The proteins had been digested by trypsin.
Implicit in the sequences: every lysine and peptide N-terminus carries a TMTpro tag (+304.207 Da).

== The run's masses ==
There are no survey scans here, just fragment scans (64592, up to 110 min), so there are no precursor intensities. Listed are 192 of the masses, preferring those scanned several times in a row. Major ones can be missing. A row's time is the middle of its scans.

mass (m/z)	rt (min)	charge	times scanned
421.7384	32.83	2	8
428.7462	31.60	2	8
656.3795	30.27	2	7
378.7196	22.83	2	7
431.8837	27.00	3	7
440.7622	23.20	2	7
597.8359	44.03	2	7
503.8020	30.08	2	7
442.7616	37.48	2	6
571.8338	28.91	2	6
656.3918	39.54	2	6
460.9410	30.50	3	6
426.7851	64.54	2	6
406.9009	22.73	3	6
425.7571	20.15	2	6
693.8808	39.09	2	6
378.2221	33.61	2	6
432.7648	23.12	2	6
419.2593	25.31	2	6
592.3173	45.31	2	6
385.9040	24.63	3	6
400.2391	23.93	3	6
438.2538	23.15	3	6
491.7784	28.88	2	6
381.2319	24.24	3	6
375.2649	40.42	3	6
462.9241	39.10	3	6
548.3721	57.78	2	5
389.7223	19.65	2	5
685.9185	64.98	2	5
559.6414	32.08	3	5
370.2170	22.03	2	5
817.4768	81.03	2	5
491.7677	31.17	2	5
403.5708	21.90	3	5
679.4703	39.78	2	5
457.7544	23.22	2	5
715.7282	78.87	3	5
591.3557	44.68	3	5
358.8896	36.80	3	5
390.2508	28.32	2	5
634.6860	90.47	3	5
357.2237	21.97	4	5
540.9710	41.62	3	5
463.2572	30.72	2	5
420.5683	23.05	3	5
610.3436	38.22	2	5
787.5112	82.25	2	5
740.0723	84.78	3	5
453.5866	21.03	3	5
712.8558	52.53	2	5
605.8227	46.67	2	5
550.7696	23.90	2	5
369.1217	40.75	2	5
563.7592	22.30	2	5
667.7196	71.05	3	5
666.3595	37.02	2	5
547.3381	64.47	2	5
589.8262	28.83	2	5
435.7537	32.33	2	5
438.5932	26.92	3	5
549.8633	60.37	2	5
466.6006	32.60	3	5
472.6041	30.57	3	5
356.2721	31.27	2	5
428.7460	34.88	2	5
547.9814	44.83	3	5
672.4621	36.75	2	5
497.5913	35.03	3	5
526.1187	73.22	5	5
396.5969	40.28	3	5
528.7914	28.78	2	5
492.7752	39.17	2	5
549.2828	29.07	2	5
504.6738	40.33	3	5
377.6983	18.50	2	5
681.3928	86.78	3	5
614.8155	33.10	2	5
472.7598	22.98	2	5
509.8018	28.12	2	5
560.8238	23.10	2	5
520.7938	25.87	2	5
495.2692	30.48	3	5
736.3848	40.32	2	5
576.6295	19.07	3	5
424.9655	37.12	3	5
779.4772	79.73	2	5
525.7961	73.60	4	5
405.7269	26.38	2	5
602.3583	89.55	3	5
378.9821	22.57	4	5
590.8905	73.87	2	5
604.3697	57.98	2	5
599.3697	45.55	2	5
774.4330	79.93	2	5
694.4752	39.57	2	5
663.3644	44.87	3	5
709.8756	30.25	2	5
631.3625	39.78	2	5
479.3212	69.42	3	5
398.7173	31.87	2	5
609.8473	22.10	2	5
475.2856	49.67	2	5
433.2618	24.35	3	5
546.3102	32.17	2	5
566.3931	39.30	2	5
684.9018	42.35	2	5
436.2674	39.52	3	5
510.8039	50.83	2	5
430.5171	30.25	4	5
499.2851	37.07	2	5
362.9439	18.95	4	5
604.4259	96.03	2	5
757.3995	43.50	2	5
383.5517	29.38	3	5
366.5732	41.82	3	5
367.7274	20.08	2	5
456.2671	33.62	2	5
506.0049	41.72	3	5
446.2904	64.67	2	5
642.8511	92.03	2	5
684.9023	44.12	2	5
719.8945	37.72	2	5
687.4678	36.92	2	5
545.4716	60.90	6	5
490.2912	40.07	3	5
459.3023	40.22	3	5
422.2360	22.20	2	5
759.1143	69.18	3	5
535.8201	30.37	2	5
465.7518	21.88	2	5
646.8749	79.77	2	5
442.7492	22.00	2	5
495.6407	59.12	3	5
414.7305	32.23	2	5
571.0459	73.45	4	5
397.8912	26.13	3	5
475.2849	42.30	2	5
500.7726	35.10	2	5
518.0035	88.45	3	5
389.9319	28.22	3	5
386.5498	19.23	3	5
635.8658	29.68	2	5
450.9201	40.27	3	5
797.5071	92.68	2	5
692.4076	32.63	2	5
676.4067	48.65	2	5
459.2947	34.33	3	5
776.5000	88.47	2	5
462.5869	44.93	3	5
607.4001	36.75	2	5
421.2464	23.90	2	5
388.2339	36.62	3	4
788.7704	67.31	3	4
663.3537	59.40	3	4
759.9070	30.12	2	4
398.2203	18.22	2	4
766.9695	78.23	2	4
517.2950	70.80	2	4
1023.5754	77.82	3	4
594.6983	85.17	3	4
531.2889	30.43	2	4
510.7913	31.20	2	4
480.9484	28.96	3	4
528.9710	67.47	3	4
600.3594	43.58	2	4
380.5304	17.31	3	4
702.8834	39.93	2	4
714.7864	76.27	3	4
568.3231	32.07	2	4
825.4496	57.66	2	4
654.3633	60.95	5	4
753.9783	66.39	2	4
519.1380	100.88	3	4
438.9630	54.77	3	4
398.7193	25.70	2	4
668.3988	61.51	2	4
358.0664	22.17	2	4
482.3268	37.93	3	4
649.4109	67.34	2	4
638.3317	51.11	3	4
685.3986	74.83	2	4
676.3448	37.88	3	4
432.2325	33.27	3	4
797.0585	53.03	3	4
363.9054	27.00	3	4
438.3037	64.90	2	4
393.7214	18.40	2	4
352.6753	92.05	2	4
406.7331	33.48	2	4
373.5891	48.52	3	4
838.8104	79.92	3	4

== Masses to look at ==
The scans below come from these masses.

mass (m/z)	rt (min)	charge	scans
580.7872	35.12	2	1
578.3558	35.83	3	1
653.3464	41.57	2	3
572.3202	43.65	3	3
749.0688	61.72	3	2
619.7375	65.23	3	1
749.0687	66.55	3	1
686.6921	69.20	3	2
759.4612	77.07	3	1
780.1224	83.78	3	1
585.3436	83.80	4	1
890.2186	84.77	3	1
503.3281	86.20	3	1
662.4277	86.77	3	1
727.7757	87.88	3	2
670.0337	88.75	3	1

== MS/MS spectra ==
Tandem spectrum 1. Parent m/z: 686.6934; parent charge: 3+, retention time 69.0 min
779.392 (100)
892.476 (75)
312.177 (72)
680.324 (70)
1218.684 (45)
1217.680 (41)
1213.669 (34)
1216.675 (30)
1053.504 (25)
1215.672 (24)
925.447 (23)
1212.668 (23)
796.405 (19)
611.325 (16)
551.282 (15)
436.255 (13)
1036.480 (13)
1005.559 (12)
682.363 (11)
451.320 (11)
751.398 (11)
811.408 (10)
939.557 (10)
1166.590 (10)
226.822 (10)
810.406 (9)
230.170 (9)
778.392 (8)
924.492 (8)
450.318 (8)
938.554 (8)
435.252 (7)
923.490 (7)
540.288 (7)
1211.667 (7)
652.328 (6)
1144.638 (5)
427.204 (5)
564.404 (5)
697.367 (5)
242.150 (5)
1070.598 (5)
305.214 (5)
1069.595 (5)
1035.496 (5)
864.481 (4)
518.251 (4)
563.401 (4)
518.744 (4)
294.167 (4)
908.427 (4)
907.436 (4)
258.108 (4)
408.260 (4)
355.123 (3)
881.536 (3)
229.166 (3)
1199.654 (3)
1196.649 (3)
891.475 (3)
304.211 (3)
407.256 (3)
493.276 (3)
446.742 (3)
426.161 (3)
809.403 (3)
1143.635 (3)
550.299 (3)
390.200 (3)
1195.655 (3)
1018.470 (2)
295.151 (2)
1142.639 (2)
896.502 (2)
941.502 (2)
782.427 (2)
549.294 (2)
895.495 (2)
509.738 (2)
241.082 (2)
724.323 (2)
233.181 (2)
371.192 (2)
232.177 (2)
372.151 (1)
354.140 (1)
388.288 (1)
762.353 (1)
ID: MDEVLIQENAALDHR
Chance of being right: 99%
Assigned peaks:
- int. IQ, 242.150
- int. QE, 258.108
- y2-H2O, 294.167
- y2-NH3, 295.151
- cleaved tag, 305.214
- y2, 312.177
- int. QEN-H2O, 354.140
- int. IQE, 371.192
- int. QEN, 372.151
- a1, 408.260
- y3, 427.204
- b1, 436.255
- y9-H2O++, 518.251
- y9-NH3++, 518.744
- y4, 540.288
- b2, 551.282
- y5, 611.325
- a3, 652.328
- b3, 680.324
- y6, 682.363
- a4, 751.398
- y7-H2O, 778.392
- b4, 779.392
- y7, 796.405
- a5, 864.481
- b5, 892.476
- y8-H2O, 907.436
- y8-NH3, 908.427
- y8, 925.447
- b6, 1005.559
- y9-H2O, 1035.496
- y9-NH3, 1036.480
- y9, 1053.504
- y10, 1166.590

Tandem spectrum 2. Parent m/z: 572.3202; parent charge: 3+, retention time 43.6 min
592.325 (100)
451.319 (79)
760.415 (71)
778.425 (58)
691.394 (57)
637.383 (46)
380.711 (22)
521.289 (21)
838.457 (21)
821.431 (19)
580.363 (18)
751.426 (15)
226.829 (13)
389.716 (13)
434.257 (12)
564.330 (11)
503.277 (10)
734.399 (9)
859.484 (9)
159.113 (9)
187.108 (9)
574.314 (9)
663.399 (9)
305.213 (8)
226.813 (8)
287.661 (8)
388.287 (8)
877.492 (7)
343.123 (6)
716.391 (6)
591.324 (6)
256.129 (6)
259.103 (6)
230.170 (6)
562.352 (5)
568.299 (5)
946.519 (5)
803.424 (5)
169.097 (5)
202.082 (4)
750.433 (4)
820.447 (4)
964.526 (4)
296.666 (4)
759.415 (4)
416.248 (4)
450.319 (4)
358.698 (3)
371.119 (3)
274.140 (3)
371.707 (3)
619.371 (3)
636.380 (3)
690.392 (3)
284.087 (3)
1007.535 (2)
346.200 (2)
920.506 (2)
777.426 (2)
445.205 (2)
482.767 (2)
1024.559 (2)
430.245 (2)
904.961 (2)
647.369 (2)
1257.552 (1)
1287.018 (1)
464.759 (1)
ID: ESAVSVSNGQ(deam)K
Chance of being right: 99%
Assigned peaks:
- int. VS-CO, 159.113
- int. VS-H2O, 169.097
- int. VS, 187.108
- int. SN, 202.082
- int. SVS-H2O, 256.129
- int. SNG, 259.103
- int. SVS, 274.140
- cleaved tag, 305.213
- b1, 434.257
- y1, 451.319
- b2-H2O, 503.277
- b2, 521.289
- y2-H2O, 562.352
- a3, 564.330
- b3-H2O, 574.314
- y2, 580.363
- b3, 592.325
- y3-H2O, 619.371
- y3, 637.383
- a4, 663.399
- b4, 691.394
- y4-NH3, 734.399
- a5, 750.433
- y4, 751.426
- b5-H2O, 760.415
- b5, 778.425
- y5-H2O, 820.447
- y5-NH3, 821.431
- y5, 838.457
- b6-H2O, 859.484
- b6, 877.492
- y6-NH3, 920.506
- b7-H2O, 946.519
- b7, 964.526
- y7-NH3, 1007.535
- y7, 1024.559

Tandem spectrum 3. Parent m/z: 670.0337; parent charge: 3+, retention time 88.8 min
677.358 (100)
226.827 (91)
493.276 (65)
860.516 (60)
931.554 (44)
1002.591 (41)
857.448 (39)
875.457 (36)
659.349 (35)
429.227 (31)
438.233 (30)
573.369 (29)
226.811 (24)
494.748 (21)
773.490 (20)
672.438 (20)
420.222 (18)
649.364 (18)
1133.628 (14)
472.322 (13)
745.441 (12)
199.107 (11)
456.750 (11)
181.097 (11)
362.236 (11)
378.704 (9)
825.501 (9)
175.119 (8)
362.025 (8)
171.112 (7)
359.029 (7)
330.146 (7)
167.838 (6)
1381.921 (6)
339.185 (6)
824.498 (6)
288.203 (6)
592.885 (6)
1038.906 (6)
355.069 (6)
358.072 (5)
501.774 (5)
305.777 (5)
ID: GMPSPTMAASTVTALLR
Chance of being right: 99%
Assigned peaks:
- int. PT-CO, 171.112
- y1, 175.119
- int. PT-H2O, 181.097
- int. PT, 199.107
- y2, 288.203
- int. PTM, 330.146
- b1, 362.236
- y4, 472.322
- b2, 493.276
- y5, 573.369
- a4, 649.364
- b4-H2O, 659.349
- y6, 672.438
- b4, 677.358
- y7, 773.490
- b6-H2O, 857.448
- y8, 860.516
- b6, 875.457
- y9, 931.554
- y10, 1002.591
- y11, 1133.628

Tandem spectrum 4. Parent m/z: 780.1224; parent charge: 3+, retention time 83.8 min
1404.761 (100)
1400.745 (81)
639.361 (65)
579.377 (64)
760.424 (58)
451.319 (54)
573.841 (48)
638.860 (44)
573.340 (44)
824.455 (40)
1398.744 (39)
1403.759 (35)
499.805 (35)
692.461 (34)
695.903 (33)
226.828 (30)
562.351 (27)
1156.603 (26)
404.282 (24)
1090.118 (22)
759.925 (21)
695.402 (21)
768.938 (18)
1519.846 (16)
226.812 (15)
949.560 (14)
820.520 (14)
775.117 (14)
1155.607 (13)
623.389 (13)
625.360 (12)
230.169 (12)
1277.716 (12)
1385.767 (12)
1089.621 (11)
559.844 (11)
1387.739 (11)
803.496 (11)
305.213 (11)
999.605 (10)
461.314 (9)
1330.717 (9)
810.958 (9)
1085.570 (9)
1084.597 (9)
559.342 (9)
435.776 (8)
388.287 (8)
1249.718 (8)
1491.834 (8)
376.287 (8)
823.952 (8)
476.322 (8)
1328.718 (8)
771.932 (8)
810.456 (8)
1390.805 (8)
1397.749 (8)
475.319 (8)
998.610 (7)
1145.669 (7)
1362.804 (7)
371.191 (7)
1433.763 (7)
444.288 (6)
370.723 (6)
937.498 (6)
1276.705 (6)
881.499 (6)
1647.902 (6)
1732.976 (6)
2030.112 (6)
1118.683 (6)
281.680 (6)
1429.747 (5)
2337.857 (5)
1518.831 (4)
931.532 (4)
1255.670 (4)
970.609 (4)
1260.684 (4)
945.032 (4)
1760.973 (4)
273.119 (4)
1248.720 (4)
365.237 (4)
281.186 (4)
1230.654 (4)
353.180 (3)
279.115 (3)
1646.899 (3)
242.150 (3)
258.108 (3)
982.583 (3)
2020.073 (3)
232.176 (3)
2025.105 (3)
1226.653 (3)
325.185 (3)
ID: RPQALQFMLEQIQK
Chance of being right: 99%
Assigned peaks:
- y2-NH3++, 281.680
- cleaved tag, 305.213
- int. LEQ-H2O, 353.180
- b4-NH3++, 370.723
- int. LEQ, 371.191
- b5++, 435.776
- y1, 451.319
- b1, 461.314
- b6++, 499.805
- y2-NH3, 562.351
- b7++, 573.340
- b7++ isotope, 573.841
- y2, 579.377
- b8++, 638.860
- b8++ isotope, 639.361
- y3, 692.461
- b9++, 695.402
- b9++ isotope, 695.903
- b10++, 759.925
- y4-NH3, 803.496
- y4, 820.520
- b11++, 823.952
- y5, 949.560
- a6, 970.609
- b6, 998.610
- b7, 1145.669
- a8, 1248.720
- b8, 1276.705
- b10, 1518.831
- b11, 1646.899
- b11 isotope, 1647.902

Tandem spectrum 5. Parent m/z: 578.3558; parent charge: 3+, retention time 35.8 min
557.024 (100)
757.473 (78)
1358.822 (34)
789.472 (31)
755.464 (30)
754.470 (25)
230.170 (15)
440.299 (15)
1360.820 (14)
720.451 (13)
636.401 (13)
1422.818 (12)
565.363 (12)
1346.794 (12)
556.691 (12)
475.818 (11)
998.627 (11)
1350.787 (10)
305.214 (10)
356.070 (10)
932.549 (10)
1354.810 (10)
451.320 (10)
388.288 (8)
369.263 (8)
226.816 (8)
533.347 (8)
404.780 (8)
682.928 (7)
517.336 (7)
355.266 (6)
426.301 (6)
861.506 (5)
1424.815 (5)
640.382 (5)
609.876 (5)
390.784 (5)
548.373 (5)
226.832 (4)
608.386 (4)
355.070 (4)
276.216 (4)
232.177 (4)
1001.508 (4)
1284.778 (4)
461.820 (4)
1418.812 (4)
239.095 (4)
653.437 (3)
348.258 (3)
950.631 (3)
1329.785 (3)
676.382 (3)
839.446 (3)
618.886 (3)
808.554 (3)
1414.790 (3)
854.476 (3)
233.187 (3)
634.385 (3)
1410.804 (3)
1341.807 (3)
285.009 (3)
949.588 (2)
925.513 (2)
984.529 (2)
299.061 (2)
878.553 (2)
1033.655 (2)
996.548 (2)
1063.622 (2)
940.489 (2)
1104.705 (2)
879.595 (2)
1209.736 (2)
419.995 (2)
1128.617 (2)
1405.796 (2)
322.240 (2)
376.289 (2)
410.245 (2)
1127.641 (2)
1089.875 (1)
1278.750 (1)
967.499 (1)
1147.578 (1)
ID: KAAAM(ox)ANK
Chance of being right: 90%
Assigned peaks:
- cleaved tag, 305.214
- b1++, 369.263
- b2++, 404.780
- b3++, 440.299
- y1, 451.320
- b4++, 475.818
- precursor-CH4SO+++, 557.024
- y2, 565.363
- y3, 636.401
- b2, 808.554
- y5, 854.476
- b3, 879.595
- y6, 925.513
- y7-CH4SO, 932.549
- b4, 950.631
- y7, 996.548
- b6-CH4SO, 1104.705

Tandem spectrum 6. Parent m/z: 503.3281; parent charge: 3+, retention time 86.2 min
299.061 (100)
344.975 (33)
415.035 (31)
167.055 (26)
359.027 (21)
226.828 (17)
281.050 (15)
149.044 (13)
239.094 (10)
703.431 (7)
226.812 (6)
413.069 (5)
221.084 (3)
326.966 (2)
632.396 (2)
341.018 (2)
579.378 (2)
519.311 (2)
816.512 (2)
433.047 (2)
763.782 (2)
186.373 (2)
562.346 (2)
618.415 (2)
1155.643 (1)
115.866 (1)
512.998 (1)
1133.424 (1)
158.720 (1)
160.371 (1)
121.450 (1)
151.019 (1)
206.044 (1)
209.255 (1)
ID: DVLALLQK
Chance of being right: 85%
Other contenders: something unlisted (15%)
Assigned peaks:
- b2, 519.311
- y2-NH3, 562.346
- y2, 579.378
- b3, 632.396
- b4, 703.431
- b5, 816.512

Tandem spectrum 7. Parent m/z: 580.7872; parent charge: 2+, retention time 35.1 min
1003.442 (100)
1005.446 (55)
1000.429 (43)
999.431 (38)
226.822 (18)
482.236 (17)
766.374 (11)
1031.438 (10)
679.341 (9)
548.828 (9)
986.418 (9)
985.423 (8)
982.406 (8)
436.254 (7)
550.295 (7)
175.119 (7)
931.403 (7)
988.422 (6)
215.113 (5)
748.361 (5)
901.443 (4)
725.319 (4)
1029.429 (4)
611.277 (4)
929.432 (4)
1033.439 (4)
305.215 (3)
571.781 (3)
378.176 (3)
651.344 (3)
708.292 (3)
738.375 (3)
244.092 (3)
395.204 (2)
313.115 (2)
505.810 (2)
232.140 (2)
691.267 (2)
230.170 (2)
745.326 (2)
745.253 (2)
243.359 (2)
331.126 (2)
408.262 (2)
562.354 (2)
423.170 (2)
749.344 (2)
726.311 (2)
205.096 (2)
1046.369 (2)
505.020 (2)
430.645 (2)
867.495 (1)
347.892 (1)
ID: MNQ(deam)SYGR
Chance of being right: 99%
Assigned peaks:
- y1, 175.119
- y2-NH3, 215.113
- y2, 232.140
- cleaved tag, 305.215
- int. NQ(deam)S-H2O, 313.115
- int. NQ(deam)S, 331.126
- y3-NH3, 378.176
- y3, 395.204
- a1, 408.262
- b1, 436.254
- y4, 482.236
- b2, 550.295
- precursor-H2O++, 571.781
- y5, 611.277
- a3, 651.344
- b3, 679.341
- y6-NH3, 708.292
- y6, 725.319
- a4, 738.375
- b4-H2O, 748.361
- b4-NH3, 749.344
- b4, 766.374
- a5, 901.443
- b5, 929.432

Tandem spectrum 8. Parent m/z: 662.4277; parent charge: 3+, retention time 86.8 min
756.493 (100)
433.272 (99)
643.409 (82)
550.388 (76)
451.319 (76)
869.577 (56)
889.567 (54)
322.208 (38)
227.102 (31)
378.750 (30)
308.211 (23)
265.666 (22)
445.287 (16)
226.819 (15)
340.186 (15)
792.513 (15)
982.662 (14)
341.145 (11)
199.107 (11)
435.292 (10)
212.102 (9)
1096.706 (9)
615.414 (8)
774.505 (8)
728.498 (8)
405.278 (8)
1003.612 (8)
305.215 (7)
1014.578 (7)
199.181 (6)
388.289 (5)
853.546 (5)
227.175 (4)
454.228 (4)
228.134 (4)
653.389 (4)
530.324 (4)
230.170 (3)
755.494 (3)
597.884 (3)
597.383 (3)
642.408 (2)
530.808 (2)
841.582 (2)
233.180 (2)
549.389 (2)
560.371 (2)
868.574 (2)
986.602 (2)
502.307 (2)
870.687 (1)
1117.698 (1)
ID: QPLILINPEIVK
Chance of being right: 99%
Assigned peaks:
- int. PE-CO, 199.107
- int. LI-CO, 199.181
- int. NP, 212.102
- int. PE, 227.102
- int. LI, 227.175
- int. IN, 228.134
- cleaved tag, 305.215
- int. PEI, 340.186
- int. NPE, 341.145
- a1, 405.278
- b1, 433.272
- y5++, 445.287
- y1, 451.319
- int. INPE, 454.228
- y6++, 502.307
- b2, 530.324
- y2, 550.388
- a3, 615.414
- b3, 643.409
- a4, 728.498
- b4, 756.493
- y4-H2O, 774.505
- y4, 792.513
- a5, 841.582
- b5, 869.577
- y5, 889.567
- b6, 982.662
- y6, 1003.612
- b7, 1096.706

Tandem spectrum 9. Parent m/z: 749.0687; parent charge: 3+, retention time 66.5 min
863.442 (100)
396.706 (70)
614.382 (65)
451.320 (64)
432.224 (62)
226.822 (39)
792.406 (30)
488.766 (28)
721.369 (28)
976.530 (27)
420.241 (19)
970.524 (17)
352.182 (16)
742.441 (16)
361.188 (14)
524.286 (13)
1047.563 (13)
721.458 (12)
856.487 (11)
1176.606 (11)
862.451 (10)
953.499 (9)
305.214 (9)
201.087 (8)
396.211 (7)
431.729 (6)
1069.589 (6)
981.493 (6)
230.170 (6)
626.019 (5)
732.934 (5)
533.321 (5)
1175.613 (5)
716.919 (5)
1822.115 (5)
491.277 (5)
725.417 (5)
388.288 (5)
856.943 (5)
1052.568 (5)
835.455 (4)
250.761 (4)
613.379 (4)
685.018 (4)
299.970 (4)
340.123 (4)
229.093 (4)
ID: N(deam)ATEAALAEVNNQYK
Chance of being right: 99%
Assigned peaks:
- int. EA, 201.087
- int. NN, 229.093
- cleaved tag, 305.214
- b1, 420.241
- y1, 451.320
- b2, 491.277
- y2, 614.382
- b4, 721.369
- y3-NH3, 725.417
- y3, 742.441
- b5, 792.406
- y4, 856.487
- b6, 863.442
- y5-NH3, 953.499
- y5, 970.524
- b7, 976.530
- b8, 1047.563
- y6-NH3, 1052.568
- y6, 1069.589
- b9, 1176.606

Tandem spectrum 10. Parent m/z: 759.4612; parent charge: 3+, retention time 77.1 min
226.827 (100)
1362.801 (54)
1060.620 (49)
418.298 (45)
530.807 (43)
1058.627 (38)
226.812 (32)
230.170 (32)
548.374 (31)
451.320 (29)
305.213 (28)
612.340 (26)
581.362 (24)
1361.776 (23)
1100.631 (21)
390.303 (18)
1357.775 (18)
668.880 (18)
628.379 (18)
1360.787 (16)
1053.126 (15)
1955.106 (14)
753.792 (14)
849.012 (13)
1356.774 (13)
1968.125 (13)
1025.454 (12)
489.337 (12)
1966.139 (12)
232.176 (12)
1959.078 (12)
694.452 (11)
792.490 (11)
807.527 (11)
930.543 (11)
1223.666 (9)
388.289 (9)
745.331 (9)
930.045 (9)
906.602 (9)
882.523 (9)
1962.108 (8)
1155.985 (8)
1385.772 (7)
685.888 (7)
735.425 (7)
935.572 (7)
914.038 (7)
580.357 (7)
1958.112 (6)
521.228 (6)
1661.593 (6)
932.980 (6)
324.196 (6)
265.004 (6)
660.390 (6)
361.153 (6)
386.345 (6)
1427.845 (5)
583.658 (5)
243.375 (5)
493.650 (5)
ID: LYLIVDKENEK
Chance of being right: 99%
Assigned peaks:
- cleaved tag, 305.213
- a1, 390.303
- b1, 418.298
- y1, 451.320
- y2, 580.357
- b2, 581.362
- y5++, 628.379
- y6++, 685.888
- b3, 694.452
- y7++, 735.425
- precursor-NH3+++, 753.792
- b4, 807.527
- b9++, 849.012
- b5, 906.602
- y10++, 930.045
- y10++ isotope, 930.543

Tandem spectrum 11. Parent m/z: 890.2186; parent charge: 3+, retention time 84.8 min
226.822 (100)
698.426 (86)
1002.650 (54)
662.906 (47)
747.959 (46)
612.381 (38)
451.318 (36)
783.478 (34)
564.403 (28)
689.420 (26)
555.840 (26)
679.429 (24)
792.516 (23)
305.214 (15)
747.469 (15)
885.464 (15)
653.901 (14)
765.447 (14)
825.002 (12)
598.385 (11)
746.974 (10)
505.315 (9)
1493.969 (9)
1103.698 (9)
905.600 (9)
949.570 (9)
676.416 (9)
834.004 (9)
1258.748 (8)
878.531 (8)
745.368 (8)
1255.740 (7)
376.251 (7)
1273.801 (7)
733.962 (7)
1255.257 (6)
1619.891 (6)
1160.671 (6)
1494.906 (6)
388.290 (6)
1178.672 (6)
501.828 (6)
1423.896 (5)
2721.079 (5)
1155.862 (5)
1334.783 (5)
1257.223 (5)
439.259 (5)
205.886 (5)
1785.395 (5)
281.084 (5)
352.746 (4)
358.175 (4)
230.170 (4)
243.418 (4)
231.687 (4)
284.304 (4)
ID: KASNTLTAVATPILDLK
Chance of being right: 99%
Assigned peaks:
- cleaved tag, 305.214
- y1, 451.318
- y6++, 501.828
- b4++, 505.315
- b5++, 555.840
- y2, 564.403
- b6++, 612.381
- b7-H2O++, 653.901
- b7++, 662.906
- y3, 679.429
- b8-H2O++, 689.420
- b8++, 698.426
- b9++, 747.959
- b10++, 783.478
- y4, 792.516
- b11-H2O++, 825.002
- b11++, 834.004
- y14-H2O++, 878.531
- y5, 905.600
- y6, 1002.650
- y7, 1103.698
- y9, 1273.801
- b9, 1494.906

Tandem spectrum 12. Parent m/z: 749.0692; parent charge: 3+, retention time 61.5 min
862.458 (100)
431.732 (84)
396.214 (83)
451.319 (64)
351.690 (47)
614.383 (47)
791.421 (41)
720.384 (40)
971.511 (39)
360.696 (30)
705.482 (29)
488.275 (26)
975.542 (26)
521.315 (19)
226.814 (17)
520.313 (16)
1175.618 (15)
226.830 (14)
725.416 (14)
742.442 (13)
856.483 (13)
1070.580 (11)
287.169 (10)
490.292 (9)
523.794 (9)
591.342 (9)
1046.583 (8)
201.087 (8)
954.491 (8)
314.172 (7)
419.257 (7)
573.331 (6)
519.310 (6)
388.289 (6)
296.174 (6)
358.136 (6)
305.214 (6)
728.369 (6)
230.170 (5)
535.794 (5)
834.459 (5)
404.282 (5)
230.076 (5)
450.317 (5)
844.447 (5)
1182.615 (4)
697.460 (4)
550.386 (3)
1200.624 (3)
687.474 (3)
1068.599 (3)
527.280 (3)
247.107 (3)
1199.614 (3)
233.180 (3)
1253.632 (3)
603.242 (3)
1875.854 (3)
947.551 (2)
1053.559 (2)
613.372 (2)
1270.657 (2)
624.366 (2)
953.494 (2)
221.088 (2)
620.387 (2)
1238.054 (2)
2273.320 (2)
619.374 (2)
Same precursor as scan 9, but 5 min earlier. A modification may sit on another residue here, which would move the fragments between the two sites. Shared peaks include that scan's y1, y2, y3 and y4.
ID: NATEAALAEVN(deam)NQYK
Chance of being right: 95%
Assigned peaks:
- int. EA, 201.087
- int. N(deam)N, 230.076
- cleaved tag, 305.214
- int. LAE, 314.172
- int. N(deam)NQ, 358.136
- b1, 419.257
- y1, 451.319
- b2, 490.292
- y6-NH3++, 527.280
- y6++, 535.794
- b3-H2O, 573.331
- b3, 591.342
- y2, 614.383
- b4, 720.384
- y3-NH3, 725.416
- y3, 742.442
- b5, 791.421
- a6, 834.459
- b6-H2O, 844.447
- y4, 856.483
- b6, 862.458
- a7, 947.551
- y5-NH3, 954.491
- y5, 971.511
- b7, 975.542
- b8, 1046.583
- y6-NH3, 1053.559
- y6, 1070.580
- b9, 1175.618
- y7, 1199.614
- y7 isotope, 1200.624
- y8-NH3, 1253.632
- y8, 1270.657

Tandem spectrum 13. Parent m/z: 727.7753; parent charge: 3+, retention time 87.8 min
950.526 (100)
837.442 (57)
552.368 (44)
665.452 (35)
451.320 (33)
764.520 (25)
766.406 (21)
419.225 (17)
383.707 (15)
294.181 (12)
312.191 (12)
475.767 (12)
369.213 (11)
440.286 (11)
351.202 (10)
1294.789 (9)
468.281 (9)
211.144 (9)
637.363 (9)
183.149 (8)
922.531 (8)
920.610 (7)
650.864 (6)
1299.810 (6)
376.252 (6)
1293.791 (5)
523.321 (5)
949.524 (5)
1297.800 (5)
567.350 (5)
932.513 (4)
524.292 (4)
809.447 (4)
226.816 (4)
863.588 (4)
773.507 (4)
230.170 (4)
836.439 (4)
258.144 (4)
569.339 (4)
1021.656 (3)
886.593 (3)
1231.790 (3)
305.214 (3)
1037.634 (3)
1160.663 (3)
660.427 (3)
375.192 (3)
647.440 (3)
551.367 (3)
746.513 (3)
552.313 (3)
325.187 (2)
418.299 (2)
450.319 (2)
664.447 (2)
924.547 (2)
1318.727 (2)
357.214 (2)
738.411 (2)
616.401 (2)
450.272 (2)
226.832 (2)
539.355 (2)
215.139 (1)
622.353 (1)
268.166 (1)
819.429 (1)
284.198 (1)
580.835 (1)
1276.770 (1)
ID: AFNEALPLTGVVLTK
Chance of being right: 99%
Assigned peaks:
- int. LP-CO, 183.149
- int. LP, 211.144
- int. LT, 215.139
- int. TGV, 258.144
- int. PLT-H2O, 294.181
- cleaved tag, 305.214
- int. PLT, 312.191
- int. TGVV, 357.214
- int. PLTG, 369.213
- b1, 376.252
- y1, 451.320
- int. PLTGV, 468.281
- b2, 523.321
- y2, 552.368
- int. PLTGVV, 567.350
- y9++, 616.401
- b3, 637.363
- y3-H2O, 647.440
- y3, 665.452
- a4, 738.411
- y4-H2O, 746.513
- y4, 764.520
- b4, 766.406
- a5, 809.447
- b5-H2O, 819.429
- b5, 837.442
- y5, 863.588
- y6, 920.610
- a6, 922.531
- b6-H2O, 932.513
- b6, 950.526
- y7, 1021.656
- b8, 1160.663
- y9, 1231.790
- b10, 1318.727
Looks chimeric with: LLEIIPPSIR, 2+, precursor 727.97. Ions: y5 569.339, b3 660.427, b4 773.507, b5 886.593, y8 924.547, y9 1037.634

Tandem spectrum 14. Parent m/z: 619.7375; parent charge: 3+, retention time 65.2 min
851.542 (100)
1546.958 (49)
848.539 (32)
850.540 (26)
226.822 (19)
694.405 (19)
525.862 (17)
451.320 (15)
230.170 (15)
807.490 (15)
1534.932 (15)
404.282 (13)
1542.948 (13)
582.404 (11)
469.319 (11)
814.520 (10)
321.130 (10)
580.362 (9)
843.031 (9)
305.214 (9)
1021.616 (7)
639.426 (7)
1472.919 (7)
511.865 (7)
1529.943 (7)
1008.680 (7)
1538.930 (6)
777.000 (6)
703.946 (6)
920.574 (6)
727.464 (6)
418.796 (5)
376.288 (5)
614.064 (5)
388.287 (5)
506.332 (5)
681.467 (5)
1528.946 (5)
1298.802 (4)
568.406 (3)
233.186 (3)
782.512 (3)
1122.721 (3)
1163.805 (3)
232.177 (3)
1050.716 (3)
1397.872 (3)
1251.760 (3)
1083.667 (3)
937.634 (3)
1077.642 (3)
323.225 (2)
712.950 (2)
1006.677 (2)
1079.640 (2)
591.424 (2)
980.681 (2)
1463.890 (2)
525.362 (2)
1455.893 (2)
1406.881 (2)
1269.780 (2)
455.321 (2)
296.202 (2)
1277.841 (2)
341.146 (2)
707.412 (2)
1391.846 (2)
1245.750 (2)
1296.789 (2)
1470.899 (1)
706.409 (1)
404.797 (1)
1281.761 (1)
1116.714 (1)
ID: VKTLLNEK
Chance of being right: 99%
Assigned peaks:
- cleaved tag, 305.214
- a1, 376.288
- b1, 404.282
- b2++, 418.796
- y1, 451.320
- b3++, 469.319
- b4++, 525.862
- y2, 580.362
- b5++, 582.404
- precursor-NH3+++, 614.064
- b6++, 639.426
- y3, 694.405
- b7++, 703.946
- y7++, 727.464
- y4, 807.490
- y5, 920.574
- b3, 937.634
- y6, 1021.616
- b4, 1050.716
- b5, 1163.805
- b6, 1277.841
- b7, 1406.881

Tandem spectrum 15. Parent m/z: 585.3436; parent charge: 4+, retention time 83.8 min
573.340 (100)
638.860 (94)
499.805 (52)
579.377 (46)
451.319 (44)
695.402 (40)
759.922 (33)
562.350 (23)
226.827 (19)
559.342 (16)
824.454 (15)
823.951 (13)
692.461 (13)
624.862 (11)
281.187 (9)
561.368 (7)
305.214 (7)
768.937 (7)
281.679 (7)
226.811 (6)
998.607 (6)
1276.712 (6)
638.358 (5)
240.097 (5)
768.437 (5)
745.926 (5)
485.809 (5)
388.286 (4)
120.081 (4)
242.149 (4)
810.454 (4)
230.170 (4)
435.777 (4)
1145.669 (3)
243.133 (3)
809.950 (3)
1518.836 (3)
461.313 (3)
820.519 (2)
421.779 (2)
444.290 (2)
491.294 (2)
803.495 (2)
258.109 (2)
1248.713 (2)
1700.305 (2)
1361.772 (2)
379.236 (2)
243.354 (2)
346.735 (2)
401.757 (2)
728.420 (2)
The same neutral mass as scan 4, at another charge and at about the same time. The peaks in common include that scan's b9++, b10, b10++, b11++, y1, y2, y3 and y4.
ID: RPQALQFMLEQIQK
Chance of being right: 99%
Assigned peaks:
- Imm-F, 120.081
- int. EQ-H2O, 240.097
- int. LQ, 242.149
- int. LE, 243.133
- int. EQ, 258.109
- y2-NH3++, 281.679
- cleaved tag, 305.214
- y3++, 346.735
- b4++, 379.236
- b5++, 435.777
- y1, 451.319
- b1, 461.313
- b6-NH3++, 491.294
- b6++, 499.805
- y2-H2O, 561.368
- y2-NH3, 562.350
- b7++, 573.340
- y2, 579.377
- b8++, 638.860
- y3, 692.461
- b9++, 695.402
- b10++, 759.922
- y4-NH3, 803.495
- y4, 820.519
- b11++, 823.951
- b11++ isotope, 824.454
- b6, 998.607
- b7, 1145.669
- a8, 1248.713
- b8, 1276.712
- b10, 1518.836

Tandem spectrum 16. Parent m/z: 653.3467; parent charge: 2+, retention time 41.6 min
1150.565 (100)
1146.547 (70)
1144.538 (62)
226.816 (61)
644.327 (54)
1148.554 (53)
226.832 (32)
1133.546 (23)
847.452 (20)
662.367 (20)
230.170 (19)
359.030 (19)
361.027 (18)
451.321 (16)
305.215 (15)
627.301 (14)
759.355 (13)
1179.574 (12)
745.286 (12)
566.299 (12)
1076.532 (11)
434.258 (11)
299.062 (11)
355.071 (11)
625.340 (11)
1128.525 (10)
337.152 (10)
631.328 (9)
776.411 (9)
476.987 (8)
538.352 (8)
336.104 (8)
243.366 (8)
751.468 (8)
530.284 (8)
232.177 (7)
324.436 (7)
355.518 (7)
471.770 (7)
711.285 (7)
ID: IEDNAHFR
Chance of being right: 98%
Assigned peaks:
- cleaved tag, 305.215
- y4, 530.284
- y5-NH3, 627.301
- y5, 644.327
- b3, 662.367
- y6, 759.355
- b4, 776.411
- b5, 847.452

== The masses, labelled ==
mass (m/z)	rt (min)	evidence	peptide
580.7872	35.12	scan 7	MNQ(deam)SYGR
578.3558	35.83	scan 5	KAAAM(ox)ANK
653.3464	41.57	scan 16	IEDNAHFR
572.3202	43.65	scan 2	ESAVSVSNGQ(deam)K
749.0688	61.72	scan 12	NATEAALAEVN(deam)NQYK
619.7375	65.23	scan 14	VKTLLNEK
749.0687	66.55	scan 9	N(deam)ATEAALAEVNNQYK
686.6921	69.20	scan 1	MDEVLIQENAALDHR
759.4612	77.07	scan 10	LYLIVDKENEK
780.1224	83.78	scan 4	RPQALQFMLEQIQK
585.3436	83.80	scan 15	RPQALQFMLEQIQK
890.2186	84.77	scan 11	KASNTLTAVATPILDLK
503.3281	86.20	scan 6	DVLALLQK
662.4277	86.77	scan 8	QPLILINPEIVK
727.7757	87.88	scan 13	AFNEALPLTGVVLTK
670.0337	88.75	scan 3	GMPSPTMAASTVTALLR